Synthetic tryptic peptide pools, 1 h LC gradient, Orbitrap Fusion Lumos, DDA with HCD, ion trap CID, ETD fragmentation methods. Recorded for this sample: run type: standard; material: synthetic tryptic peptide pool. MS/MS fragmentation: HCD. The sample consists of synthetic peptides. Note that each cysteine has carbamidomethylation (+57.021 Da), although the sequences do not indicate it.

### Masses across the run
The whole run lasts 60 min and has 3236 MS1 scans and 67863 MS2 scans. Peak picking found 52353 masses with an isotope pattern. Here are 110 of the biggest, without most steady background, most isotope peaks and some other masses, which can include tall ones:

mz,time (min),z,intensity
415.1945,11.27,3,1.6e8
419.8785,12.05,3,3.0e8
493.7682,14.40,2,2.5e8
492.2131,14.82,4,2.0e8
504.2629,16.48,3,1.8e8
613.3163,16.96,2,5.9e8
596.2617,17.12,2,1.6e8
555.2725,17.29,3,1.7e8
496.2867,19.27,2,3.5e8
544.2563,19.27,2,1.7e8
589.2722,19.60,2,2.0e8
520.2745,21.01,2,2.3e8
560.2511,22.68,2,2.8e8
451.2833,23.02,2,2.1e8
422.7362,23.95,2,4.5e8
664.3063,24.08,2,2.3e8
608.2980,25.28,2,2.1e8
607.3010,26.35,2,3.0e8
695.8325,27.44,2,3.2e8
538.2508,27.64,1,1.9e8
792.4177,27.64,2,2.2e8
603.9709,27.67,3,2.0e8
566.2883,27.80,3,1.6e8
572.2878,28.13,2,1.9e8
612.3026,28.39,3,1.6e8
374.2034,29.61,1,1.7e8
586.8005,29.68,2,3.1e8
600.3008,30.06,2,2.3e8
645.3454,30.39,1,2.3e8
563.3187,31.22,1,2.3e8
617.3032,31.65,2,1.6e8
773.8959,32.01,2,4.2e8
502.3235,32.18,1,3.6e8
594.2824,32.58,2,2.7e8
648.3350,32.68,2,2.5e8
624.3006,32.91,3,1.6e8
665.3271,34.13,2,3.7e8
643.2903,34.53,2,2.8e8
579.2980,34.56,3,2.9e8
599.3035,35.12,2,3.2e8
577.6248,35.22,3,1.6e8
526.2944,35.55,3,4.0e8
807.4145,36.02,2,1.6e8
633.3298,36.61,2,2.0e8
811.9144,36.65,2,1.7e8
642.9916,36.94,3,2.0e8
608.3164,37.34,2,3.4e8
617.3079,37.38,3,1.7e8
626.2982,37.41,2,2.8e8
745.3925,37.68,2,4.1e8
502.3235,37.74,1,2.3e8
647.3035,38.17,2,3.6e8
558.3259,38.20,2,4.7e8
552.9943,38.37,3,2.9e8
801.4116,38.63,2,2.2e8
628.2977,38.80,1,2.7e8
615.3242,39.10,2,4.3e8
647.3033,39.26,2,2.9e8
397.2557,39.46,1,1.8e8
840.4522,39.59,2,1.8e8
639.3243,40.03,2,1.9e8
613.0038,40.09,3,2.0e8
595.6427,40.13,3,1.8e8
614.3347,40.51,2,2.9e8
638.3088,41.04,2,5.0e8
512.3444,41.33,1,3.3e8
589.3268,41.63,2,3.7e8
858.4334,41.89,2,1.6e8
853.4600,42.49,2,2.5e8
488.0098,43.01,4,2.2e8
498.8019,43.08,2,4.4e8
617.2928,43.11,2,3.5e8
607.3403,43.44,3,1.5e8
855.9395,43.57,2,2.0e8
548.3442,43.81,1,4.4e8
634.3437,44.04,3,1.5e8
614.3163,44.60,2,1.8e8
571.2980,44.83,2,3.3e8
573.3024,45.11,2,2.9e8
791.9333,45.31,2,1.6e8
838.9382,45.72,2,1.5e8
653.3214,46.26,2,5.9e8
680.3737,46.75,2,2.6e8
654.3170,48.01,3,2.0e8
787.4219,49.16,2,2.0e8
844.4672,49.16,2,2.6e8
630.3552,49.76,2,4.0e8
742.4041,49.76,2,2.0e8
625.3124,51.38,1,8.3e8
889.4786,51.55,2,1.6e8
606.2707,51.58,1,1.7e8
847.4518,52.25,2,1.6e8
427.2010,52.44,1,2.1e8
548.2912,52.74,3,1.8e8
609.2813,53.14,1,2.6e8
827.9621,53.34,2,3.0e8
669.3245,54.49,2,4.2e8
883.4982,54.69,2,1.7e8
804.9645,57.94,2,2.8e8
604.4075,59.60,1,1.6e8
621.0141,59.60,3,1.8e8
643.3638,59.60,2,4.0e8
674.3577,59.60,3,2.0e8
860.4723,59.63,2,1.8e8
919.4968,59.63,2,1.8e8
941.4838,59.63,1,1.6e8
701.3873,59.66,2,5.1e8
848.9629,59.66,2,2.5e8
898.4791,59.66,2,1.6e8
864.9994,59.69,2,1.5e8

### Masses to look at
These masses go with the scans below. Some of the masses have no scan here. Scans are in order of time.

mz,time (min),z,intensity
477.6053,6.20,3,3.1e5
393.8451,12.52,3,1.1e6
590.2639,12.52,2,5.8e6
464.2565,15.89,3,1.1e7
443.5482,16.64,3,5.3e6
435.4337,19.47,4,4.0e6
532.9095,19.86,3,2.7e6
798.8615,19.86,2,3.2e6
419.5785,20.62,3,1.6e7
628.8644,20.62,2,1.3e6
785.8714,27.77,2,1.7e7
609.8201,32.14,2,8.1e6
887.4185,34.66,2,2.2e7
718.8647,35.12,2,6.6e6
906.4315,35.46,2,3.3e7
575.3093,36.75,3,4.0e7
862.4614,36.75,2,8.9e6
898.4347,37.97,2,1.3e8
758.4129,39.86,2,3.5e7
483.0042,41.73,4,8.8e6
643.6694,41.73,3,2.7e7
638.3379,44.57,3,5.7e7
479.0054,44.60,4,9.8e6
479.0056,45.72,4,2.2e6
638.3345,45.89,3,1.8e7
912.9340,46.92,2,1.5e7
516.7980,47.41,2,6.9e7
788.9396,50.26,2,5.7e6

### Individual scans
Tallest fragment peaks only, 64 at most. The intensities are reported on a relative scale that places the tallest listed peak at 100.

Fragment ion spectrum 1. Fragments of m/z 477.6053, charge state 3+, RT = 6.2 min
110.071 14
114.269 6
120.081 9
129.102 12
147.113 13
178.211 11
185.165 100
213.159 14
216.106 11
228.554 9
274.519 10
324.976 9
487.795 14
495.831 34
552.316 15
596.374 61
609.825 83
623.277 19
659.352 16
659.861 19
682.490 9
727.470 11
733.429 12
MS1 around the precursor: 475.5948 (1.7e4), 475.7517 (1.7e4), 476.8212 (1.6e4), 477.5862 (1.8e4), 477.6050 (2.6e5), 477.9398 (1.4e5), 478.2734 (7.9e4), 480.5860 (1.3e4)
Fragment ions: 185.165 = a_2 | 609.825 = y_12^2 | 596.374 = y_6 | 659.861 = y_13^2 M+1 | 659.352 = y_13^2 | 552.316 = y_11^2 | 213.159 = b_2 | 110.071 = immonium H | 487.795 = y_10^2 | 147.113 = y_1 | 733.429 = y_7 | 129.102 = y_1-H2O
Suggested sequence: LVDEAGLHPPALAK
Confidence in the match: 99%

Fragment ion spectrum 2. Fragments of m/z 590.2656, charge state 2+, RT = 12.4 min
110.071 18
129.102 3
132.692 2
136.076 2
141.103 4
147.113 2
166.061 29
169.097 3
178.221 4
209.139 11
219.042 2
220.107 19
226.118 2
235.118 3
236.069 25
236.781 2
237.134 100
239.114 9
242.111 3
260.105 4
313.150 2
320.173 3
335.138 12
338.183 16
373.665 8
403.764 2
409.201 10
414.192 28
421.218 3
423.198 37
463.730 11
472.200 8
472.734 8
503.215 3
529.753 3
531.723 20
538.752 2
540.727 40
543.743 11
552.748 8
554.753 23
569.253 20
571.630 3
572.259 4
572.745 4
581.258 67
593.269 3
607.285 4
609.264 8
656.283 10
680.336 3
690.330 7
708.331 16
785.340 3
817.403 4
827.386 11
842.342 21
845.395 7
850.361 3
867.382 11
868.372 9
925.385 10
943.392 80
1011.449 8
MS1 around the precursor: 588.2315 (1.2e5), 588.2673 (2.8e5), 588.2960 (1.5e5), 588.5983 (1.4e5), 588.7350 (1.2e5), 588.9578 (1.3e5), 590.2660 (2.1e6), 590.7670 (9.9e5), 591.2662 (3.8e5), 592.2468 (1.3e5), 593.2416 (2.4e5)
Fragment ions: 237.134 = b_2 | 943.392 = y_9 | 581.258 = precursor-H2O^2 | 540.727 = y_10^2 | 423.198 = b_8^2 | 414.192 = b_8-H2O^2 | 236.069 = y_2 | 842.342 = y_8 | 531.723 = y_10-H2O^2 | 569.253 = y_5 | 110.071 = immonium H | 708.331 = b_7 | 338.183 = b_3 | 335.138 = y_3 | 543.743 = b_10-H2O^2 | 827.386 = b_8-H2O | 209.139 = a_2 | 463.730 = b_9-H2O^2 | 925.385 = y_9-H2O | 656.283 = y_6 | 239.114 = int HT | 552.748 = b_10^2 | 472.200 = y_4 | 472.734 = b_9^2 | 690.330 = b_7-H2O | 845.395 = b_8 | 260.105 = int VC | 817.403 = a_8 | 680.336 = a_7 | 235.118 = int PH | 421.218 = int SPHV | 593.269 = b_6-H2O | 320.173 = b_3-H2O
Suggested sequence: VHTGESPHVCG
Confidence in the match: 99%

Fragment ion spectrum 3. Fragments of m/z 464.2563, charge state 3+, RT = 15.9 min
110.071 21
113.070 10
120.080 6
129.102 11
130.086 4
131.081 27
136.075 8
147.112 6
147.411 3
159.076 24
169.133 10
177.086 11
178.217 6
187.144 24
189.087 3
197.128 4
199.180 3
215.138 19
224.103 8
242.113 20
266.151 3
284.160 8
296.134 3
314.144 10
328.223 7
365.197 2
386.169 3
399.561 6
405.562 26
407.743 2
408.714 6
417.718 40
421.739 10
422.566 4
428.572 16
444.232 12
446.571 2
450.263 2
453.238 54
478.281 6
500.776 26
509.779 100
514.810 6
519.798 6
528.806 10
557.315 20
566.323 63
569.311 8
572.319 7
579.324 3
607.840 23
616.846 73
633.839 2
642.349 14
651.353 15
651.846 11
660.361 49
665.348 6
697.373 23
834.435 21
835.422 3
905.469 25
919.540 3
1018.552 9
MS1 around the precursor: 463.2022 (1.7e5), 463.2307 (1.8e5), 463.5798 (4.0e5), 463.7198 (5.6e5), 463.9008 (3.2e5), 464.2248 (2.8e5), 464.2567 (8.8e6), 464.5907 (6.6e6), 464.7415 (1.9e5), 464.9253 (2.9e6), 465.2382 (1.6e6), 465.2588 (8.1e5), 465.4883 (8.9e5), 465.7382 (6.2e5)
Fragment ions: 509.779 = y_9^2 | 616.846 = y_11^2 | 566.323 = y_10^2 | 453.238 = y_8^2 | 660.361 = y_12^2 | 417.718 = y_7^2 | 131.081 = a_2 | 500.776 = y_9-H2O^2 | 905.469 = y_8 | 187.144 = int TL-CO | 159.076 = b_2 | 607.840 = b_11^2 | 697.373 = y_6 | 834.435 = y_7 | 110.071 = immonium H | 242.113 = b_3-H2O | 215.138 = int TL | 651.353 = y_12-H2O^2 | 444.232 = y_8-H2O^2 | 651.846 = y_12-NH3^2 | 177.086 = y_2 | 314.144 = y_3 | 1018.552 = y_9 | 569.311 = y_5 | 328.223 = int TLL | 408.714 = y_7-H2O^2 | 197.128 = int TL-H2O | 296.134 = y_3-H2O | 189.087 = int ST
Suggested sequence: ASTLLAHQRVHTG
Confidence in the match: 99%

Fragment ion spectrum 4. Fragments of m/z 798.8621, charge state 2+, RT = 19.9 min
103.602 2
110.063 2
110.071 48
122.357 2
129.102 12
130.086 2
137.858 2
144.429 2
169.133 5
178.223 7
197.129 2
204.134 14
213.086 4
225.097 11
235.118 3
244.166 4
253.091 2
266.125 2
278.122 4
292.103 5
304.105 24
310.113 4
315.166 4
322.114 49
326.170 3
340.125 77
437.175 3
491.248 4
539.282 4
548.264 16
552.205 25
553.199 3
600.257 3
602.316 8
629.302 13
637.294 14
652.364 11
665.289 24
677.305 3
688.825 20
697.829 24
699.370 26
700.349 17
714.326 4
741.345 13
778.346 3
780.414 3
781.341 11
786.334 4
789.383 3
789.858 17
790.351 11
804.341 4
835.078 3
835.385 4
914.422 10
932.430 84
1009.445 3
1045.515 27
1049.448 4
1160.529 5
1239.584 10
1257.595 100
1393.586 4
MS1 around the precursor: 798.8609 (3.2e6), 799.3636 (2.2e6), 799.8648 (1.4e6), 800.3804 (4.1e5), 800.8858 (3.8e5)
Fragment ions: 1257.595 = y_13 | 932.430 = y_10 | 340.125 = b_3 | 322.114 = b_3-H2O | 110.071 = immonium H | 1045.515 = y_11 | 552.205 = b_5 | 697.829 = y_14^2 | 665.289 = b_6 | 688.825 = y_14-H2O^2 | 789.858 = precursor-H2O^2 | 548.264 = y_6 | 204.134 = y_2 | 637.294 = a_6 | 629.302 = y_13^2 | 741.345 = y_15^2 | 129.102 = y_1-H2O | 225.097 = int SH | 790.351 = precursor-NH3^2 | 1239.584 = y_13-H2O | 914.422 = y_10-H2O | 1160.529 = y_12 | 315.166 = y_3-H2O | 1393.586 = b_14 | 835.385 = y_9 | 213.086 = int PD | 491.248 = y_5 | 1049.448 = b_10 | 235.118 = int HP | 677.305 = y_7 | 326.170 = int PDL | 778.346 = y_8 | 437.175 = b_4 | 130.086 = y_1-NH3
Suggested sequence: DSHPDLPGTEGGTEGK
Confidence in the match: 99%

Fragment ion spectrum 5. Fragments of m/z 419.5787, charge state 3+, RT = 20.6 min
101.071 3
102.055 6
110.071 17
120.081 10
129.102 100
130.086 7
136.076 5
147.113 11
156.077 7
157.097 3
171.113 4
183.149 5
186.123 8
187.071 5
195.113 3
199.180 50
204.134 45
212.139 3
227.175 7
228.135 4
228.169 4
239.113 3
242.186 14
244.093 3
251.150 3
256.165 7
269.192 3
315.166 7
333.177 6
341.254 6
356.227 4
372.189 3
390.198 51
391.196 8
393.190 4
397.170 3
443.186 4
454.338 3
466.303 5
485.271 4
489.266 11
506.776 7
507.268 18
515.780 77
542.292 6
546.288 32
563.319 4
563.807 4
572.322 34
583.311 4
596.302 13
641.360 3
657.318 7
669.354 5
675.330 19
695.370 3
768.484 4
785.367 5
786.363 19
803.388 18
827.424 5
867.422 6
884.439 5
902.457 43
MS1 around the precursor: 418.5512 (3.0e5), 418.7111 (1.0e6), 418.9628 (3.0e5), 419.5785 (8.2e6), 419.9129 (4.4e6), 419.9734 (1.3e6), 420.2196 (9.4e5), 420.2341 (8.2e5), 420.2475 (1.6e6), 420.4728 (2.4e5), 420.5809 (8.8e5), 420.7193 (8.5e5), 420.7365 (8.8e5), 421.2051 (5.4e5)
Fragment ions: 129.102 = y_1-H2O | 515.780 = y_10^2 | 390.198 = y_4 | 199.180 = a_2 | 204.134 = y_2 | 902.457 = y_9 | 572.322 = y_11^2 | 546.288 = y_6 | 786.363 = y_8-NH3 | 675.330 = y_7 | 803.388 = y_8 | 507.268 = y_10-NH3^2 | 242.186 = int IK | 147.113 = y_1 | 489.266 = y_5 | 391.196 = y_4 M+1 | 186.123 = y_2-H2O | 506.776 = y_10-H2O^2 | 130.086 = y_1-NH3 | 227.175 = b_2 | 657.318 = y_7-H2O | 315.166 = y_3-H2O | 333.177 = y_3 | 341.254 = int IKV | 102.055 = immonium E | 884.439 = y_9-H2O | 187.071 = int EG | 563.807 = y_11-NH3^2 | 228.135 = int VQ | 228.169 = int KV | 485.271 = int KVQE | 356.227 = b_6^2 | 563.319 = y_11-H2O^2 | 393.190 = y_8-H2O^2 | 157.097 = int GV | 372.189 = y_4-H2O | 101.071 = immonium Q | 454.338 = b_4 | 244.093 = int GEG
Suggested sequence: LIKVQEGVGEGK
Confidence in the match: 99%

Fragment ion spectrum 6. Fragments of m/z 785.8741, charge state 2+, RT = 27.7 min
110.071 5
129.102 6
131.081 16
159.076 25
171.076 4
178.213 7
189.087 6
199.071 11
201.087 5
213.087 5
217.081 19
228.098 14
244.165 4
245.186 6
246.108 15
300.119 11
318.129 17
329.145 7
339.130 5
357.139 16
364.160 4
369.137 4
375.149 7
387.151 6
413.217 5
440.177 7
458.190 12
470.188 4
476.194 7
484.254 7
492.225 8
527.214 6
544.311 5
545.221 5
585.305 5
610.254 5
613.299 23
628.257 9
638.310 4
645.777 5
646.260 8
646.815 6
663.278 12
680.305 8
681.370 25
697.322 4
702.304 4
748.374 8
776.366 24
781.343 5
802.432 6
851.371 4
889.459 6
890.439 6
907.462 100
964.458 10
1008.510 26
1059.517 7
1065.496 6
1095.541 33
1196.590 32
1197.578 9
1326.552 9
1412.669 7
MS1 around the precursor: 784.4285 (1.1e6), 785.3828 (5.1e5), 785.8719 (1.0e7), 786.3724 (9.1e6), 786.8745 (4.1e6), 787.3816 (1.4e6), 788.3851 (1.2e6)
Fragment ions: 907.462 = y_9 | 1095.541 = y_11 | 1196.590 = y_12 | 1008.510 = y_10 | 681.370 = y_7 | 159.076 = b_2 | 217.081 = int SE | 318.129 = int SET | 131.081 = a_2 | 357.139 = b_4-H2O | 246.108 = b_3 | 228.098 = b_3-H2O | 458.190 = b_5-H2O | 199.071 = int SE-H2O | 300.119 = int SET-H2O | 1197.578 = y_12 M+1 | 1326.552 = b_14 | 492.225 = int PEHQ | 1412.669 = y_14 | 375.149 = b_4 | 476.194 = b_5 | 890.439 = y_9-NH3 | 889.459 = y_9-H2O | 189.087 = int TS | 245.186 = y_2 | 544.311 = y_6 | 545.221 = b_6-H2O | 110.071 = immonium H | 171.076 = int TS-H2O | 364.160 = int PEH
Suggested sequence: SASETSTPEHQGGGLL
Confidence in the match: 99%

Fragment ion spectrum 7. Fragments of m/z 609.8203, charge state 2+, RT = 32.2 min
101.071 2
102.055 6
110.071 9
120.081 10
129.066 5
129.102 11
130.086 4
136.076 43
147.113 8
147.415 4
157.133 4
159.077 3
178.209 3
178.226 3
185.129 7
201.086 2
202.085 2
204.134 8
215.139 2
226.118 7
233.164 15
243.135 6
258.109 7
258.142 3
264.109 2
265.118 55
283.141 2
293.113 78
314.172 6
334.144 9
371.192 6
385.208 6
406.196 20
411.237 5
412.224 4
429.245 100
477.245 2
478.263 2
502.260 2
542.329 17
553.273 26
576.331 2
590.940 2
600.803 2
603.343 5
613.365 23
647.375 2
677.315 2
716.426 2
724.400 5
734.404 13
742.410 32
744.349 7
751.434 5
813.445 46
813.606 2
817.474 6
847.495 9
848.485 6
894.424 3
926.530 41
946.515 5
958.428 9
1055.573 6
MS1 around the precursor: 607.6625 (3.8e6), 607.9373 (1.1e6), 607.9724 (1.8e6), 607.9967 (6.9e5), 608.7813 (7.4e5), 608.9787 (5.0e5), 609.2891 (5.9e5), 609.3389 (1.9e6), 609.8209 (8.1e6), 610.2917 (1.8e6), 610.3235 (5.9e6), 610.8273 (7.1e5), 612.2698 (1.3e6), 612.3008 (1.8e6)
Fragment ions: 429.245 = y_4 | 293.113 = b_2 | 265.118 = a_2 | 813.445 = y_8 | 136.076 = immonium Y | 926.530 = y_9 | 742.410 = y_7 | 613.365 = y_6 | 406.196 = b_3 | 542.329 = y_5 | 129.102 = y_1-H2O | 147.113 = y_1 | 204.134 = y_2 | 185.129 = int LA | 226.118 = int PQ | 1055.573 = y_10 | 102.055 = immonium E | 314.172 = int ELA | 385.208 = int LAEA | 243.135 = int EL | 411.237 = y_4-H2O | 724.400 = y_7-H2O | 157.133 = int LA-CO | 130.086 = y_1-NH3 | 677.315 = b_6 | 201.086 = int AE | 283.141 = int PQG | 215.139 = int EL-CO | 101.071 = immonium Q
Suggested sequence: YELAEALPQGK
Confidence in the match: 99%

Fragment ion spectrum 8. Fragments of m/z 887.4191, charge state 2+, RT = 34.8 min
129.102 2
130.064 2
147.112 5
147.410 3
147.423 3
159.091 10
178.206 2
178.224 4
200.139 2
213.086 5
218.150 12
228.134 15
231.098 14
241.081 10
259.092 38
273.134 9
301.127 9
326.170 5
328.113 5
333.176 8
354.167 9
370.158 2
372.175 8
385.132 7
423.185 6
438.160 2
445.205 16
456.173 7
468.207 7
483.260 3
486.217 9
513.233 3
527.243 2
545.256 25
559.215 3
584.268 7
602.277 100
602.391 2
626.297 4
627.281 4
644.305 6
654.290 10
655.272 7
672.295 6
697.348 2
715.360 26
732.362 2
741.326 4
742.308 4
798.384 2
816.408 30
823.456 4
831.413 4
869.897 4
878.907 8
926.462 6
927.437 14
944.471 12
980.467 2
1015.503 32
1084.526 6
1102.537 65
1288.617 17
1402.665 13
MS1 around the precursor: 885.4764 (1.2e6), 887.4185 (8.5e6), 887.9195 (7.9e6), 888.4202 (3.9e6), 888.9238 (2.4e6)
Fragment ions: 602.277 = y_6 | 1102.537 = y_11 | 259.092 = b_2 | 1015.503 = y_10 | 816.408 = y_8 | 715.360 = y_7 | 545.256 = y_5 | 1288.617 = y_12 | 228.134 = int IN | 927.437 = y_9-NH3 | 231.098 = a_2 | 1402.665 = y_13 | 944.471 = y_9 | 218.150 = y_2 | 654.290 = b_5-H2O | 241.081 = b_2-H2O | 159.091 = immonium W | 273.134 = int NW-CO | 354.167 = b_3-H2O | 486.217 = b_4 | 301.127 = int NW | 333.176 = y_3 | 878.907 = precursor-NH3^2 | 372.175 = b_3 | 468.207 = b_4-H2O | 385.132 = int GPDD | 584.268 = y_6-H2O | 655.272 = b_5-NH3 | 672.295 = b_5 | 926.462 = y_9-H2O | 1084.526 = y_11-H2O | 644.305 = a_5 | 328.113 = int PDD | 147.112 = y_1 | 213.086 = int PD | 741.326 = b_6-H2O | 742.308 = b_6-NH3 | 200.139 = y_2-H2O | 697.348 = y_7-H2O | 527.243 = y_5-H2O | 129.102 = y_1-H2O
Suggested sequence: EEINWSAQTIGPDDAK
Confidence in the match: 99%

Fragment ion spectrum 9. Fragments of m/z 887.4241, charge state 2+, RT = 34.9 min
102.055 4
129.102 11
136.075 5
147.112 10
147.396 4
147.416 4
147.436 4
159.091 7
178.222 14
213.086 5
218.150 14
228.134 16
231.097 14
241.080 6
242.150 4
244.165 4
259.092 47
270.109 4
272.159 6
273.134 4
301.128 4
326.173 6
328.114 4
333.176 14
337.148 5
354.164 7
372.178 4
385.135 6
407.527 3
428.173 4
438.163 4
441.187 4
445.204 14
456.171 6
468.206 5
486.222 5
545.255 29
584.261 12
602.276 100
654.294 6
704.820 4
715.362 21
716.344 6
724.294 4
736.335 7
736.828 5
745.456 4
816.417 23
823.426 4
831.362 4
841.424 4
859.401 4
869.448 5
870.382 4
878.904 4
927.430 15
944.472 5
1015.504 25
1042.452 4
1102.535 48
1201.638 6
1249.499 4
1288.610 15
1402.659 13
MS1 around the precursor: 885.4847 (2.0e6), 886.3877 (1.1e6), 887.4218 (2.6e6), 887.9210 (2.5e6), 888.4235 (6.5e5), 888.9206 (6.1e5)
The same precursor as scan 8 and at about the same time. Recurring here: scan 8's y_6, y_7, y_8, y_9, y_10, y_11, y_12 and y_13.
Fragment ions: 602.276 = y_6 | 1102.535 = y_11 | 259.092 = b_2 | 545.255 = y_5 | 1015.504 = y_10 | 816.417 = y_8 | 715.362 = y_7 | 228.134 = int IN | 1288.610 = y_12 | 927.430 = y_9-NH3 | 218.150 = y_2 | 231.097 = a_2 | 333.176 = y_3 | 1402.659 = y_13 | 584.261 = y_6-H2O | 129.102 = y_1-H2O | 147.112 = y_1 | 159.091 = immonium W | 354.164 = b_3-H2O | 654.294 = b_5-H2O | 272.159 = int TIG | 241.080 = b_2-H2O | 385.135 = int GPDD | 213.086 = int PD | 486.222 = b_4 | 468.206 = b_4-H2O | 944.472 = y_9 | 1042.452 = b_9-NH3 | 301.128 = int NW | 878.904 = precursor-NH3^2 | 328.114 = int PDD | 372.178 = b_3 | 273.134 = int NW-CO | 270.109 = int GPD | 102.055 = a_1
Suggested sequence: EEINWSAQTIGPDDAK
Confidence in the match: 90%

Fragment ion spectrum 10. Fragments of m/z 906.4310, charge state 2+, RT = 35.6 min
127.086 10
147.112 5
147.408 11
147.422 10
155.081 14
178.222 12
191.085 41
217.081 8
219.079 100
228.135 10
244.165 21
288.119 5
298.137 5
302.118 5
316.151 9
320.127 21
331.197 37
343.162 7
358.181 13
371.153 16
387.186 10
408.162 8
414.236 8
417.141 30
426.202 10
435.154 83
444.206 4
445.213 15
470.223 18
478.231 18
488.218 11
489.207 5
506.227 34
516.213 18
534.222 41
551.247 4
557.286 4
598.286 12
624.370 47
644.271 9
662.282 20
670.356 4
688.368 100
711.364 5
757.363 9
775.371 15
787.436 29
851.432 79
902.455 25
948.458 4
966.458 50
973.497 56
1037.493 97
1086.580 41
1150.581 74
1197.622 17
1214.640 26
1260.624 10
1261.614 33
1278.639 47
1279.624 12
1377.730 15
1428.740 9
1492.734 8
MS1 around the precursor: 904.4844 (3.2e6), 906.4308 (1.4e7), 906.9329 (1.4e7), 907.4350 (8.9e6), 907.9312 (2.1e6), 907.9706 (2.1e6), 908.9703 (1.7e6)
Fragment ions: 688.368 = y_6 | 219.079 = b_2 | 1037.493 = y_9 | 435.154 = b_4 | 851.432 = y_7 | 1150.581 = y_10 | 973.497 = y_9-CH4SO | 966.458 = y_8 | 624.370 = y_6-CH4SO | 1278.639 = y_11 | 1086.580 = y_10-CH4SO | 191.085 = a_2 | 534.222 = b_5 | 331.197 = y_3 | 506.227 = a_5 | 1261.614 = y_11-NH3 | 417.141 = b_4-H2O | 787.436 = y_7-CH4SO | 1214.640 = y_11-CH4SO | 902.455 = y_8-CH4SO | 320.127 = b_3 | 244.165 = y_2 | 662.282 = b_6 | 478.231 = y_4 | 470.223 = b_5-CH4SO | 516.213 = b_5-H2O | 371.153 = b_4-CH4SO | 775.371 = b_7 | 445.213 = int PLM[Oxidation]S | 155.081 = b_2-CH4SO | 358.181 = int PLM[Oxidation] | 598.286 = b_6-CH4SO | 1279.624 = y_11 M+1 | 387.186 = int ATDV | 1260.624 = y_11-H2O | 228.135 = int VQ | 644.271 = b_6-H2O | 316.151 = int TDV | 1428.740 = y_13-CH4SO | 1492.734 = y_13 | 217.081 = int TD | 414.236 = y_4-CH4SO | 343.162 = int DVQ | 298.137 = int TDV-H2O | 302.118 = b_3-H2O | 288.119 = int ATD | 147.112 = y_1 | 711.364 = b_7-CH4SO | 670.356 = y_6-H2O | 444.206 = int TDVQ
Suggested sequence: M[Oxidation]ATDVQLADYPLM[Oxidation]SPK
Confidence in the match: 99%

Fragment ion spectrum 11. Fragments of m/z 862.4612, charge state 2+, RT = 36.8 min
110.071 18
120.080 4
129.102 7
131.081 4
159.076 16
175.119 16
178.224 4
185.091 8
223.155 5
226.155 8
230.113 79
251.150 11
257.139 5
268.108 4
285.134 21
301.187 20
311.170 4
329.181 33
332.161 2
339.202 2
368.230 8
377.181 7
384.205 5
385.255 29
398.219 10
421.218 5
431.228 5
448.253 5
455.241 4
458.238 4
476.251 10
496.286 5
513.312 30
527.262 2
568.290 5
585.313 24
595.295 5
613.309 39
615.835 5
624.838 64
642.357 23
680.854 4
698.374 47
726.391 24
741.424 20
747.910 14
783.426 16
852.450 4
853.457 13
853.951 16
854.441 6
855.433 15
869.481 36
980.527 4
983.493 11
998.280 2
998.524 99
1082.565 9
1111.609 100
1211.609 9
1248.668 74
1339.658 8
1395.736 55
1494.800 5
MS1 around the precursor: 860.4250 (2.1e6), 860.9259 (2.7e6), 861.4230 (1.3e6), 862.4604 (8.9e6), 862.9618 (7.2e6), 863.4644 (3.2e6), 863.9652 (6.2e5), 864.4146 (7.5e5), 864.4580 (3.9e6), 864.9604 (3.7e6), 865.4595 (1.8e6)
Fragment ions: 1111.609 = y_9 | 998.524 = y_8 | 230.113 = b_3 | 1248.668 = y_10 | 624.838 = y_10^2 | 1395.736 = y_11 | 698.374 = y_11^2 | 613.309 = b_6 | 869.481 = y_7 | 329.181 = b_4 | 513.312 = y_4 | 385.255 = y_3 | 585.313 = a_6 | 726.391 = b_7 | 642.357 = y_5 | 285.134 = int FH | 301.187 = a_4 | 741.424 = y_6 | 110.071 = immonium H | 783.426 = y_13^2 | 159.076 = b_2 | 175.119 = y_1 | 853.951 = precursor-NH3^2 | 855.433 = b_8 | 747.910 = y_12^2 | 853.457 = precursor-H2O^2 | 251.150 = int HL | 983.493 = b_9 | 398.219 = int FHL | 476.251 = b_5 | 1082.565 = b_10 | 1211.609 = b_11 | 368.230 = y_3-NH3 | 1339.658 = b_12 | 854.441 = precursor-NH3^2 M+1 | 384.205 = int VFH | 223.155 = int HL-CO | 257.139 = int FH-CO | 1494.800 = y_12 | 615.835 = y_10-H2O^2 | 448.253 = a_5 | 595.295 = b_6-H2O | 496.286 = y_4-NH3 | 852.450 = y_7-NH3 | 311.170 = b_4-H2O | 120.080 = immonium F | 131.081 = a_2 | 458.238 = b_5-H2O | 455.241 = int AVFH | 339.202 = int QPL | 527.262 = int FHLE
Suggested sequence: SAAVFHLEQVEQPLR
Confidence in the match: 99%

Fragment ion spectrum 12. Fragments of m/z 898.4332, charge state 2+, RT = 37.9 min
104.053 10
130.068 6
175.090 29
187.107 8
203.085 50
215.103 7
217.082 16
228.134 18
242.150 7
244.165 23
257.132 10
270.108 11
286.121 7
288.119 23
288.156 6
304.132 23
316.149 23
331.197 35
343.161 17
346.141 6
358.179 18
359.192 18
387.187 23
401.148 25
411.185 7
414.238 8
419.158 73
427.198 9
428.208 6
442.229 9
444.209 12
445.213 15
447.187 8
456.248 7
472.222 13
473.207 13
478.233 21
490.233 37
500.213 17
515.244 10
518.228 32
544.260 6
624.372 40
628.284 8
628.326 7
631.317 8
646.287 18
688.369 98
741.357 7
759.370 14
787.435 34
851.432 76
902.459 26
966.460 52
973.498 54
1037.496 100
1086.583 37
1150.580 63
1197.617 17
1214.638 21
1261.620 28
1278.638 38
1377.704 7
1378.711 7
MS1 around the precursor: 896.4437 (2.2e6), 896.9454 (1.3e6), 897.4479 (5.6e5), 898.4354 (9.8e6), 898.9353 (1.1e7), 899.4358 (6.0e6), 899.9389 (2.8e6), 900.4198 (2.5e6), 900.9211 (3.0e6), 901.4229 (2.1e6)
Against scan 10, the neutral mass is about 16.00 Da lighter. Shared peaks include that scan's y_3, y_4, y_6, y_7, y_8, y_9, y_10 and y_11. Moved by the same mass: scan 10's b_2 to 203.085, b_3 to 304.132, b_4 to 419.158, b_5 to 518.228, b_6 to 646.287.
Fragment ions: 1037.496 = y_9 | 688.369 = y_6 | 851.432 = y_7 | 419.158 = b_4 | 1150.580 = y_10 | 973.498 = y_9-CH4SO | 966.460 = y_8 | 203.085 = b_2 | 624.372 = y_6-CH4SO | 1278.638 = y_11 | 490.233 = a_5 | 1086.583 = y_10-CH4SO | 331.197 = y_3 | 787.435 = y_7-CH4SO | 518.228 = b_5 | 175.090 = a_2 | 1261.620 = y_11-NH3 | 902.459 = y_8-CH4SO | 401.148 = b_4-H2O | 244.165 = y_2 | 288.119 = int ATD | 387.187 = int ATDV | 316.149 = int TDV | 304.132 = b_3 | 478.233 = y_4 | 1214.638 = y_11-CH4SO | 358.179 = int PLM[Oxidation] | 646.287 = b_6 | 228.134 = int VQ | 500.213 = b_5-H2O | 343.161 = int DVQ | 217.082 = int TD | 445.213 = int PLM[Oxidation]S | 759.370 = b_7 | 444.209 = int TDVQ | 270.108 = int ATD-H2O | 104.053 = immonium M | 447.187 = int ADYP | 187.107 = int DV-CO | 414.238 = y_4-CH4SO | 1378.711 = y_12 M+1 | 1377.704 = y_12 | 215.103 = int DV | 242.150 = int QL | 456.248 = int DVQL | 286.121 = b_3-H2O | 741.357 = b_7-H2O | 428.208 = int QLAD
Suggested sequence: MATDVQLADYPLM[Oxidation]SPK
Confidence in the match: 99%

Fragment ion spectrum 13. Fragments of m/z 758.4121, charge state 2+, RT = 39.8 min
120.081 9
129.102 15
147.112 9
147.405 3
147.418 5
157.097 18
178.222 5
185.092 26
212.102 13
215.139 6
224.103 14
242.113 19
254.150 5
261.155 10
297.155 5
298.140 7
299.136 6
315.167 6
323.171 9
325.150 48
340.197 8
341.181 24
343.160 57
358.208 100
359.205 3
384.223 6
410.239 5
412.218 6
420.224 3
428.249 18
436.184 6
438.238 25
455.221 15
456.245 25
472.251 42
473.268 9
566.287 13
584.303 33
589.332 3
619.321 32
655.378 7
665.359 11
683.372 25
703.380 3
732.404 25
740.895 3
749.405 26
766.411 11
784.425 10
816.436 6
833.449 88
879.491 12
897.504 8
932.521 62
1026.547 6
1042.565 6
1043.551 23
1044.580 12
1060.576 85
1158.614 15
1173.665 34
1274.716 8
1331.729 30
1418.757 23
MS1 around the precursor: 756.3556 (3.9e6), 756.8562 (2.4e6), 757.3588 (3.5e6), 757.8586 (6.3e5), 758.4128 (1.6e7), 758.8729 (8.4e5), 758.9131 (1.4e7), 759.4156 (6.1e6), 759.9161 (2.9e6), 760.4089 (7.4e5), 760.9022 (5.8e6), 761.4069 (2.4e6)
Fragment ions: 358.208 = y_3 | 833.449 = y_7 | 1060.576 = y_9 | 932.521 = y_8 | 343.160 = b_4 | 325.150 = b_4-H2O | 472.251 = y_4 | 1173.665 = y_10 | 584.303 = b_6 | 619.321 = y_5 | 1331.729 = y_12 | 185.092 = b_2 | 749.405 = precursor-H2O^2 | 456.245 = b_5 | 438.238 = b_5-H2O | 683.372 = b_7 | 732.404 = y_6 | 341.181 = y_3-NH3 | 1043.551 = y_9-NH3 | 1418.757 = y_13 | 242.113 = b_3 | 428.249 = a_5 | 157.097 = a_2 | 129.102 = y_1-H2O | 455.221 = y_4-NH3 | 1158.614 = b_11 | 224.103 = b_3-H2O | 212.102 = int NP | 566.287 = b_6-H2O | 879.491 = b_9-H2O | 1044.580 = b_10 | 665.359 = b_7-H2O | 766.411 = b_8-H2O | 261.155 = y_2 | 784.425 = b_8 | 120.081 = immonium F | 147.112 = y_1 | 340.197 = y_3-H2O | 897.504 = b_9 | 1274.716 = y_11 | 655.378 = a_7 | 315.167 = a_4 | 1042.565 = y_9-H2O | 215.139 = int TI | 359.205 = y_3 M+1
Suggested sequence: PSGTIQVTLFNPNK
Confidence in the match: 99%

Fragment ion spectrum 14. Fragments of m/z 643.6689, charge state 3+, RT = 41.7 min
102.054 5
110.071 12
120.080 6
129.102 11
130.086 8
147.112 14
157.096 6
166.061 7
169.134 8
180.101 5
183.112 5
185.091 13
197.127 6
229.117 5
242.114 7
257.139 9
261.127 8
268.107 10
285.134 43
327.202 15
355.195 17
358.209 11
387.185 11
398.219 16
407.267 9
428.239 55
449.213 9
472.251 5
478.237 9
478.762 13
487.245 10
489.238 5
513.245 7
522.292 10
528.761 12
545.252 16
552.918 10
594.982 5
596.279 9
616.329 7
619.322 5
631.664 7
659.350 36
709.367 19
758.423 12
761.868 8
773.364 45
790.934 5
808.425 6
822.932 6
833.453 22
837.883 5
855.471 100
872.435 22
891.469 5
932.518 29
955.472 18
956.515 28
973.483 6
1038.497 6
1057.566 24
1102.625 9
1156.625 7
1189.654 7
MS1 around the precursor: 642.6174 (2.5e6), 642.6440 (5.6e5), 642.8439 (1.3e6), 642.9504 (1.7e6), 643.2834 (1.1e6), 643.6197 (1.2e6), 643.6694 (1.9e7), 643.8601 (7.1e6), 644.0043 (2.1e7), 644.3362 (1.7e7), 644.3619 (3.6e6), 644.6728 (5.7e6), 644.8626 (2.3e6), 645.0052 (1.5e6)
Fragment ions: 855.471 = y_7 | 428.239 = y_7^2 | 773.364 = b_6 | 285.134 = b_2 | 659.350 = y_5 | 956.515 = y_8 | 1057.566 = y_9 | 872.435 = b_7 | 709.367 = b_6-CH4SO | 955.472 = b_8-H2O | 545.252 = b_4 | 398.219 = b_3 | 147.112 = y_1 | 478.762 = y_8^2 | 528.761 = b_9-H2O^2 | 758.423 = y_6 | 110.071 = immonium H | 387.185 = b_6^2 | 129.102 = y_1-H2O | 487.245 = b_8^2 | 522.292 = y_4 | 596.279 = int PVHDF | 478.237 = b_8-H2O^2 | 257.139 = a_2 | 449.213 = int PVHD | 407.267 = y_3 | 761.868 = b_13^2 | 169.134 = int PV-CO | 261.127 = int LM[Oxidation] | 130.086 = y_1-NH3 | 513.245 = int HDFL | 1156.625 = y_10 | 822.932 = y_14^2 | 120.080 = immonium F | 973.483 = b_8 | 197.127 = int PV | 808.425 = b_7-CH4SO | 102.054 = immonium E | 891.469 = y_15^2 | 790.934 = y_14-CH4SO^2 | 229.117 = int VE | 489.238 = int LM[Oxidation]VE
Suggested sequence: FHLM[Oxidation]VEVTTPVHDFLK
Confidence in the match: 99%

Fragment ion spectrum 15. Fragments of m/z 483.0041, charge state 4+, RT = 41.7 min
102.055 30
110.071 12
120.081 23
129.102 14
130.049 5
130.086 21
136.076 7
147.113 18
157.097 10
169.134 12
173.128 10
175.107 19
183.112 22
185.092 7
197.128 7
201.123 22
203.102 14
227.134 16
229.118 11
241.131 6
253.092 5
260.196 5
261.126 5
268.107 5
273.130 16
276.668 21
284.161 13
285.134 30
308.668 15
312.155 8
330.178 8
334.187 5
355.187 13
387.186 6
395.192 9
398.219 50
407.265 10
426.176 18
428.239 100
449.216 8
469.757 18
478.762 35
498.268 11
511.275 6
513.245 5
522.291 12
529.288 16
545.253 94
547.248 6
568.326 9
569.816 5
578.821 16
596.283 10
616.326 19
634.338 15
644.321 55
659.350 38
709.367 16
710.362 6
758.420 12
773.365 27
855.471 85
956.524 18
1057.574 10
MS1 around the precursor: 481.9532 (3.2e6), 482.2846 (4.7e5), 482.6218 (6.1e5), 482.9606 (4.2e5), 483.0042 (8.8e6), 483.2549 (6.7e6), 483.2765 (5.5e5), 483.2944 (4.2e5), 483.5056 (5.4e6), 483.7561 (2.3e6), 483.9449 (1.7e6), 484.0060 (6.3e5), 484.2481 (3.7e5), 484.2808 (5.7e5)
The same neutral mass as scan 14, in a different charge state and at about the same time. Shared peaks include that scan's y_4, y_5, y_6, y_7, y_7^2, y_8, y_8^2 and y_9.
Fragment ions: 428.239 = y_7^2 | 545.253 = b_4 | 855.471 = y_7 | 644.321 = b_5 | 398.219 = b_3 | 659.350 = y_5 | 478.762 = y_8^2 | 285.134 = b_2 | 102.055 = immonium E | 773.365 = b_6 | 120.081 = immonium F | 183.112 = int VT-H2O | 201.123 = int VT | 130.086 = y_1-NH3 | 175.107 = int TT-CO | 616.326 = a_5 | 469.757 = y_8-H2O^2 | 147.113 = y_1 | 956.524 = y_8 | 578.821 = y_10^2 | 709.367 = b_6-CH4SO | 273.130 = b_4^2 | 529.288 = y_9^2 | 634.338 = y_11-H2O^2 | 203.102 = int TT | 129.102 = y_1-H2O | 169.134 = int PV-CO | 758.420 = y_6 | 110.071 = immonium H | 522.291 = y_4 | 229.118 = int VE | 596.283 = int PVHDF | 173.128 = int VT-CO | 407.265 = y_3 | 1057.574 = y_9 | 330.178 = y_5^2 | 449.216 = int PVHD | 197.128 = int PV | 185.092 = int TT-H2O | 710.362 = b_6-CH4SO M+1 | 387.186 = b_6^2 | 260.196 = y_2 | 253.092 = int HD | 334.187 = int PVH | 569.816 = y_10-H2O^2 | 513.245 = int HDFL | 261.126 = int LM[Oxidation]
Suggested sequence: FHLM[Oxidation]VEVTTPVHDFLK
Confidence in the match: 99%

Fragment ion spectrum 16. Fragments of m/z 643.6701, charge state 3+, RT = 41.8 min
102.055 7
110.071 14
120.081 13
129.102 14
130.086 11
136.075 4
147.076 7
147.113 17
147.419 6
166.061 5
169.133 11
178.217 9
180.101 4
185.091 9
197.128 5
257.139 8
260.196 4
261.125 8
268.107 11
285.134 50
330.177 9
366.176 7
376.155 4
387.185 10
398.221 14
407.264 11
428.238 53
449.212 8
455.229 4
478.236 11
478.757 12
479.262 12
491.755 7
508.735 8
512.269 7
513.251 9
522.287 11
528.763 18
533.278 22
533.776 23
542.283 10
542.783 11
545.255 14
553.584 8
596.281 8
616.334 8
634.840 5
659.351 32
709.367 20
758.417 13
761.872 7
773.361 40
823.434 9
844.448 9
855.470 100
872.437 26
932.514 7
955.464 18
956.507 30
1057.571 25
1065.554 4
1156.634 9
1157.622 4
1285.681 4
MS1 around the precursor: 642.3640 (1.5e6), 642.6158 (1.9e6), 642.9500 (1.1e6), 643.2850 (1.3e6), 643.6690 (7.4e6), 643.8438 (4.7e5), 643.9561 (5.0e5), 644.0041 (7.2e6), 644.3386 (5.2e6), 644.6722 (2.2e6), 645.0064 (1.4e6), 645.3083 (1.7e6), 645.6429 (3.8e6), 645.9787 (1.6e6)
Same neutral mass as scan 15, at another charge and at about the same time. Shared peaks include that scan's y_5, y_5^2, y_6, y_7, y_7^2, y_8, y_8^2 and y_9.
Fragment ions: 855.470 = y_7 | 428.238 = y_7^2 | 285.134 = b_2 | 773.361 = b_6 | 659.351 = y_5 | 956.507 = y_8 | 872.437 = b_7 | 1057.571 = y_9 | 709.367 = b_6-CH4SO | 955.464 = b_8-H2O | 528.763 = b_9-H2O^2 | 147.113 = y_1 | 545.255 = b_4 | 398.221 = b_3 | 110.071 = immonium H | 129.102 = y_1-H2O | 758.417 = y_6 | 120.081 = immonium F | 479.262 = y_8^2 M+1 | 478.757 = y_8^2 | 130.086 = y_1-NH3 | 169.133 = int PV-CO | 522.287 = y_4 | 407.264 = y_3 | 478.236 = b_8-H2O^2 | 387.185 = b_6^2 | 513.251 = int HDFL | 1156.634 = y_10 | 330.177 = y_5^2 | 844.448 = a_7 | 596.281 = int PVHDF | 261.125 = int LM[Oxidation] | 449.212 = int PVHD | 257.139 = a_2 | 761.872 = b_13^2 | 102.055 = immonium E | 197.128 = int PV | 1157.622 = y_10 M+1 | 260.196 = y_2 | 376.155 = int M[Oxidation]VE | 1285.681 = y_11
Suggested sequence: FHLM[Oxidation]VEVTTPVHDFLK
Confidence in the match: 99%

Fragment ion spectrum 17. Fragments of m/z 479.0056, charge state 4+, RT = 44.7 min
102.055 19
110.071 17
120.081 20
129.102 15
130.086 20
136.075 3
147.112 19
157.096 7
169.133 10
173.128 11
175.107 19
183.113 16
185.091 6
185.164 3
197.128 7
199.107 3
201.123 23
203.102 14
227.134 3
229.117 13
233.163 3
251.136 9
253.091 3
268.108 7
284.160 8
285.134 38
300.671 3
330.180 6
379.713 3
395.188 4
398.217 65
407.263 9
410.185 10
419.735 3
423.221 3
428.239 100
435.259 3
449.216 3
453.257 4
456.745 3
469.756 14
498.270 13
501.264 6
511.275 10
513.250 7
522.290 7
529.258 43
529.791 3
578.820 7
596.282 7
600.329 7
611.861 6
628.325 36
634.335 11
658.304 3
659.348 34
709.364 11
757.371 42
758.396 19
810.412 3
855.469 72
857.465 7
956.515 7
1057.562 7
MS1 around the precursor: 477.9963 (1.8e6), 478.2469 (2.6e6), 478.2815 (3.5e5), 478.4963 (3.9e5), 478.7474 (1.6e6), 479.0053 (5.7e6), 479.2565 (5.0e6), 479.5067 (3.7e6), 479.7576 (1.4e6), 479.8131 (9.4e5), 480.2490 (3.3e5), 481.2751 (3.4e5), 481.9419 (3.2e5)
Relative to scan 14, the neutral mass is about 15.99 Da lighter. The peaks in common include that scan's y_1, y_3, y_4, y_5, y_7, y_7^2, y_8 and y_9. Moved by the same mass: that scan's b_4 to 529.258, b_6 to 757.371.
Fragment ions: 428.239 = y_7^2 | 855.469 = y_7 | 398.217 = b_3 | 529.258 = b_4 | 757.371 = b_6 | 285.134 = b_2 | 628.325 = b_5 | 659.348 = y_5 | 201.123 = int VT | 130.086 = y_1-NH3 | 120.081 = immonium F | 147.112 = y_1 | 175.107 = int TT-CO | 102.055 = immonium E | 110.071 = immonium H | 183.113 = int VT-H2O | 129.102 = y_1-H2O | 203.102 = int TT | 469.756 = y_8-H2O^2 | 229.117 = int VE | 173.128 = int VT-CO | 634.335 = y_11-H2O^2 | 709.364 = int PVHDFL | 169.133 = int PV-CO | 407.263 = y_3 | 522.290 = y_4 | 1057.562 = y_9 | 956.515 = y_8 | 578.820 = y_10^2 | 600.329 = a_5 | 197.128 = int PV | 513.250 = int HDFL | 596.282 = int PVHDF | 330.180 = y_5^2 | 501.264 = a_4 | 185.091 = int TT-H2O | 379.713 = y_6^2 | 253.091 = int HD | 449.216 = int PVHD | 199.107 = int TP
Suggested sequence: FHLMVEVTTPVHDFLK
Confidence in the match: 99%

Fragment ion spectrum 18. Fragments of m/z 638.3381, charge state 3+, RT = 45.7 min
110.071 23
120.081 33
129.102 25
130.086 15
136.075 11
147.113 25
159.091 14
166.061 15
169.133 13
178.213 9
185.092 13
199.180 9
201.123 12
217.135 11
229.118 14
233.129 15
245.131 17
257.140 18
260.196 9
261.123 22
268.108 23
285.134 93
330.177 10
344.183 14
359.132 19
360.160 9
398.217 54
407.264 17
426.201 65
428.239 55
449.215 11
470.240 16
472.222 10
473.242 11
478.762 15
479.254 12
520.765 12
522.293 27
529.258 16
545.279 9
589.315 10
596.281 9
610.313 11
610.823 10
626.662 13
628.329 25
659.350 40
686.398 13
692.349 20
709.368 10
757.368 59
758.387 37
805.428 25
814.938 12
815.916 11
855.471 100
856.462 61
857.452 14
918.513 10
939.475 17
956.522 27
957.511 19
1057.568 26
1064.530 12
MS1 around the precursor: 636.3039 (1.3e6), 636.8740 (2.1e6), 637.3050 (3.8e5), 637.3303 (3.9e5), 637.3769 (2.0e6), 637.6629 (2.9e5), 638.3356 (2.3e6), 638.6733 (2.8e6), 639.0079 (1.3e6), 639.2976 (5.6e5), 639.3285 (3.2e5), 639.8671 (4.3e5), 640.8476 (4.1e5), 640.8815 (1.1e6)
The same neutral mass as scan 17, in a different charge state. Shared peaks include that scan's y_3, y_4, y_5, y_5^2, y_7, y_7^2, y_8 and y_9.
Fragment ions: 855.471 = y_7 | 285.134 = b_2 | 856.462 = y_7 M+1 | 757.368 = b_6 | 428.239 = y_7^2 | 398.217 = b_3 | 659.350 = y_5 | 758.387 = y_13^2 | 120.081 = immonium F | 956.522 = y_8 | 522.293 = y_4 | 1057.568 = y_9 | 147.113 = y_1 | 628.329 = b_5 | 129.102 = y_1-H2O | 110.071 = immonium H | 957.511 = y_8 M+1 | 257.140 = a_2 | 407.264 = y_3 | 245.131 = int LM | 939.475 = b_8-H2O | 529.258 = b_4 | 470.240 = b_8-H2O^2 | 478.762 = y_8^2 | 130.086 = y_1-NH3 | 857.452 = y_7 M+2 | 229.118 = int VE | 814.938 = y_14^2 | 201.123 = int VT | 520.765 = b_9-H2O^2 | 473.242 = int LMVE | 610.313 = b_5-H2O | 217.135 = int LM-CO | 449.215 = int PVHD | 709.368 = int PVHDFL | 589.315 = y_15^3 | 330.177 = y_5^2 | 260.196 = y_2 | 360.160 = int MVE | 596.281 = int PVHDF
Suggested sequence: FHLMVEVTTPVHDFLK
Confidence in the match: 99%

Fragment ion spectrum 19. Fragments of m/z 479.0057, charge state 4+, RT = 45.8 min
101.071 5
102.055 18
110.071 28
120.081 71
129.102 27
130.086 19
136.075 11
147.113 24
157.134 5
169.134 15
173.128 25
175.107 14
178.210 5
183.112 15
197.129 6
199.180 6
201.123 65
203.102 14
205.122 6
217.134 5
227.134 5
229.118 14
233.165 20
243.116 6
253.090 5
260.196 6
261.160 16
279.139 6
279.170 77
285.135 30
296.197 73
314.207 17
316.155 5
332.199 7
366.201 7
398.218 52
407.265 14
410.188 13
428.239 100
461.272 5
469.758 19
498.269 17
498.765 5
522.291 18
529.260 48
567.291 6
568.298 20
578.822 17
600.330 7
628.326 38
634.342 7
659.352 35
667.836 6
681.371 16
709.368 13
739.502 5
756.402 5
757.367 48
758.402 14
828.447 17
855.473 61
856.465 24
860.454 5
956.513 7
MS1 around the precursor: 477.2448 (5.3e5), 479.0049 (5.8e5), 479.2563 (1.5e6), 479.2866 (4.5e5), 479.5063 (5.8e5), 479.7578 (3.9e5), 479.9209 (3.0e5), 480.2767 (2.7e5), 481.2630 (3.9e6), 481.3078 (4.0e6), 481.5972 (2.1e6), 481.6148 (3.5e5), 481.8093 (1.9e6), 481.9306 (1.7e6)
The same precursor as scan 17. The peaks in common include that scan's y_1, y_3, y_4, y_5, y_7, y_7^2, y_8 and y_10^2.
Fragment ions: 428.239 = y_7^2 | 120.081 = immonium F | 201.123 = int VT | 855.473 = y_7 | 398.218 = b_3 | 757.367 = b_6 | 529.260 = b_4 | 628.326 = b_5 | 659.352 = y_5 | 285.135 = b_2 | 110.071 = immonium H | 129.102 = y_1-H2O | 173.128 = int VT-CO | 147.113 = y_1 | 856.465 = y_7 M+1 | 233.165 = int FL-CO | 469.758 = y_8-H2O^2 | 130.086 = y_1-NH3 | 522.291 = y_4 | 102.055 = immonium E | 578.822 = y_10^2 | 261.160 = int FL | 183.112 = int VT-H2O | 169.134 = int PV-CO | 407.265 = y_3 | 175.107 = int TT-CO | 203.102 = int TT | 229.118 = int VE | 709.368 = int PVHDFL | 600.330 = a_5 | 956.513 = y_8 | 634.342 = y_11-H2O^2 | 260.196 = y_2 | 197.129 = int PV | 253.090 = int HD
Suggested sequence: FHLMVEVTTPVHDFLK
Confidence in the match: 99%

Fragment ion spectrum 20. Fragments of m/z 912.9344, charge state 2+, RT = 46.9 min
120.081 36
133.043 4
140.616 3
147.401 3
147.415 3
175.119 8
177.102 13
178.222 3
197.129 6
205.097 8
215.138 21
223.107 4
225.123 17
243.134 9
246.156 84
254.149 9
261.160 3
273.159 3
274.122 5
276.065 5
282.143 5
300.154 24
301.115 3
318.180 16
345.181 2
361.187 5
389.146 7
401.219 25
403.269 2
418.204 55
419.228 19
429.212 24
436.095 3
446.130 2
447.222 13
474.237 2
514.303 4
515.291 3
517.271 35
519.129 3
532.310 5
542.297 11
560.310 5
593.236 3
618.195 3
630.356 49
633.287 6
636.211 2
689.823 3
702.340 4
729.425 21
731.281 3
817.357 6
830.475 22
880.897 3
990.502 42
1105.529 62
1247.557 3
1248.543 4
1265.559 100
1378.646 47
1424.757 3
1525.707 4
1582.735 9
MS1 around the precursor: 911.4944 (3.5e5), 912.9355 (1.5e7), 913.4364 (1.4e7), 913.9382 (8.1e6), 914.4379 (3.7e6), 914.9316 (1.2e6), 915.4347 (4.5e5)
Fragment ions: 1265.559 = y_11 | 246.156 = y_2 | 1105.529 = y_10 | 418.204 = y_4 | 630.356 = y_6 | 1378.646 = y_12 | 990.502 = y_9 | 120.081 = immonium F | 517.271 = y_5 | 429.212 = b_4-H2O | 300.154 = b_3 | 830.475 = y_8 | 729.425 = y_7 | 215.138 = a_2 | 419.228 = a_4 | 225.123 = b_2-H2O | 318.180 = int LGF | 447.222 = b_4 | 177.102 = int GF-CO | 542.297 = b_5-H2O | 243.134 = b_2 | 1582.735 = y_14 | 175.119 = y_1 | 205.097 = int GF | 389.146 = int LCD | 633.287 = y_11^2 | 817.357 = b_7-H2O | 274.122 = int LC | 532.310 = a_5 | 361.187 = y_3 | 560.310 = b_5 | 282.143 = b_3-H2O | 276.065 = int CD | 1248.543 = y_11-NH3 | 1525.707 = y_13 | 133.043 = immonium C(cam) | 436.095 = int CDC | 1247.557 = y_11-H2O | 689.823 = y_12^2 | 261.160 = int FL | 474.237 = int CTVL
Suggested sequence: ELGFLCDCTVLVGDAR
Confidence in the match: 99%

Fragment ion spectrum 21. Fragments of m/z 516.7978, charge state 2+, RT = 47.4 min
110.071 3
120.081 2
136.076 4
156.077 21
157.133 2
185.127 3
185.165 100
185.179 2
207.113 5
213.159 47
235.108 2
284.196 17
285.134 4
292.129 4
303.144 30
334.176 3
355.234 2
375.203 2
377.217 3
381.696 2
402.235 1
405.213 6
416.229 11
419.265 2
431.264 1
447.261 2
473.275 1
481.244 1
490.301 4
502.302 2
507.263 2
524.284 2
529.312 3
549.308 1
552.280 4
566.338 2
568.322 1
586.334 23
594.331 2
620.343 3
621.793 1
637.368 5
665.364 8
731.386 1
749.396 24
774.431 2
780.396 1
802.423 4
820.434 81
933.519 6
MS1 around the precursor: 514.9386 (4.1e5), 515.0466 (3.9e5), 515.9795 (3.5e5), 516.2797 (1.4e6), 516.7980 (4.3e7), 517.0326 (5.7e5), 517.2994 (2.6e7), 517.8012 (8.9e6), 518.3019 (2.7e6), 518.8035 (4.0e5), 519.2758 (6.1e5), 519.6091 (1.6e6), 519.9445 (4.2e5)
Fragment ions: 185.165 = a_2 | 820.434 = y_7 | 213.159 = b_2 | 303.144 = y_2 | 749.396 = y_6 | 586.334 = y_5 | 156.077 = y_1 | 284.196 = b_3 | 416.229 = y_3 | 405.213 = int IAYG | 933.519 = y_8 | 207.113 = int AY-CO | 292.129 = int AYG | 136.076 = immonium Y | 285.134 = y_2-H2O | 185.127 = int IA | 529.312 = y_4 | 334.176 = int YGL | 110.071 = immonium H | 447.261 = b_4 | 419.265 = a_4 | 120.081 = immonium F | 157.133 = int IA-CO | 235.108 = int AY | 375.203 = y_6^2 | 431.264 = int GLLF
Suggested sequence: VIAYGLLFH
Confidence in the match: 99%

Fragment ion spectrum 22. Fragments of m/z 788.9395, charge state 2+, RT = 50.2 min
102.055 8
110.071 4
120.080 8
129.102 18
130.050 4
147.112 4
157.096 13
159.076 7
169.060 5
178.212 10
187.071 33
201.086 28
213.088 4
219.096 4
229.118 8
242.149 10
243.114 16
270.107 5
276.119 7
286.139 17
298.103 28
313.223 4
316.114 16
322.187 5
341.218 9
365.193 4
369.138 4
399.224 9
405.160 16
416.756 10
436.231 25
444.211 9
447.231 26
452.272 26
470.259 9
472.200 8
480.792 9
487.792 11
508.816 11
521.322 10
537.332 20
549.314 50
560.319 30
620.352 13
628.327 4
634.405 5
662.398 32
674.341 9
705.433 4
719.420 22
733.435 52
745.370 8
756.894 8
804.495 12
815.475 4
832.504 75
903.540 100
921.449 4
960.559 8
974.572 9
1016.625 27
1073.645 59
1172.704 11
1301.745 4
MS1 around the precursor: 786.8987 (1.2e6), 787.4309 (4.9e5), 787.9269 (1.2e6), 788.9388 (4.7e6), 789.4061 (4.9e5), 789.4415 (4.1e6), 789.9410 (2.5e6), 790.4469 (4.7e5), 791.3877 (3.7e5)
Fragment ions: 903.540 = b_9 | 832.504 = b_8 | 1073.645 = b_11 | 733.435 = b_7 | 549.314 = b_5 | 187.071 = int EG | 662.398 = b_6 | 298.103 = int EGE-H2O | 201.086 = y_2-H2O | 1016.625 = b_10 | 452.272 = b_9^2 | 436.231 = b_4 | 537.332 = b_11^2 | 129.102 = int GV-CO | 286.139 = int GVE | 316.114 = int EGE | 405.160 = y_4 | 157.096 = int GV | 1172.704 = b_12 | 508.816 = b_10^2 | 521.322 = a_5 | 416.756 = b_8^2 | 242.149 = int AVA | 341.218 = int NII | 399.224 = int LGVE | 674.341 = y_7 | 102.055 = immonium E | 229.118 = int VE | 745.370 = y_8 | 276.119 = y_3 | 159.076 = int EG-CO | 322.187 = b_3 | 634.405 = a_6 | 169.060 = int EG-H2O | 815.475 = b_8-NH3 | 110.071 = immonium H | 705.433 = a_7 | 365.193 = int HNI | 1301.745 = b_13 | 219.096 = y_2
Suggested sequence: IAHNIIAVALGVEGEA
Confidence in the match: 99%

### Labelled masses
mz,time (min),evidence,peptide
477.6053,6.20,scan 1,LVDEAGLHPPALAK
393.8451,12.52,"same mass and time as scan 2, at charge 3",VHTGESPHVCG
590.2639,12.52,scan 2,VHTGESPHVCG
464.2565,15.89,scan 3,ASTLLAHQRVHTG
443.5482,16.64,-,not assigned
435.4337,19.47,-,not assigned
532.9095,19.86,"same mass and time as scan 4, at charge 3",DSHPDLPGTEGGTEGK
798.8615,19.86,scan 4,DSHPDLPGTEGGTEGK
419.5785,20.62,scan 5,LIKVQEGVGEGK
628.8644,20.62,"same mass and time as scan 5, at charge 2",LIKVQEGVGEGK
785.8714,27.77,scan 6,SASETSTPEHQGGGLL
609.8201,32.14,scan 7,YELAEALPQGK
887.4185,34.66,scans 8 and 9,EEINWSAQTIGPDDAK
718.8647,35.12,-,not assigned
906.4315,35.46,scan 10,M[Oxidation]ATDVQLADYPLM[Oxidation]SPK
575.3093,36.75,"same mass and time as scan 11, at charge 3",SAAVFHLEQVEQPLR
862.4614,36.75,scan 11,SAAVFHLEQVEQPLR
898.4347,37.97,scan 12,MATDVQLADYPLM[Oxidation]SPK
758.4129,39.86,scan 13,PSGTIQVTLFNPNK
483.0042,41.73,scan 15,FHLM[Oxidation]VEVTTPVHDFLK
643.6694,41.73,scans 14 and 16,FHLM[Oxidation]VEVTTPVHDFLK
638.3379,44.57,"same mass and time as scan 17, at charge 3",FHLMVEVTTPVHDFLK
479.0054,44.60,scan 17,FHLMVEVTTPVHDFLK
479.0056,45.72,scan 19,FHLMVEVTTPVHDFLK
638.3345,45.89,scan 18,FHLMVEVTTPVHDFLK
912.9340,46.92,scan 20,ELGFLCDCTVLVGDAR
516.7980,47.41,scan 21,VIAYGLLFH
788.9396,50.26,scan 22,IAHNIIAVALGVEGEA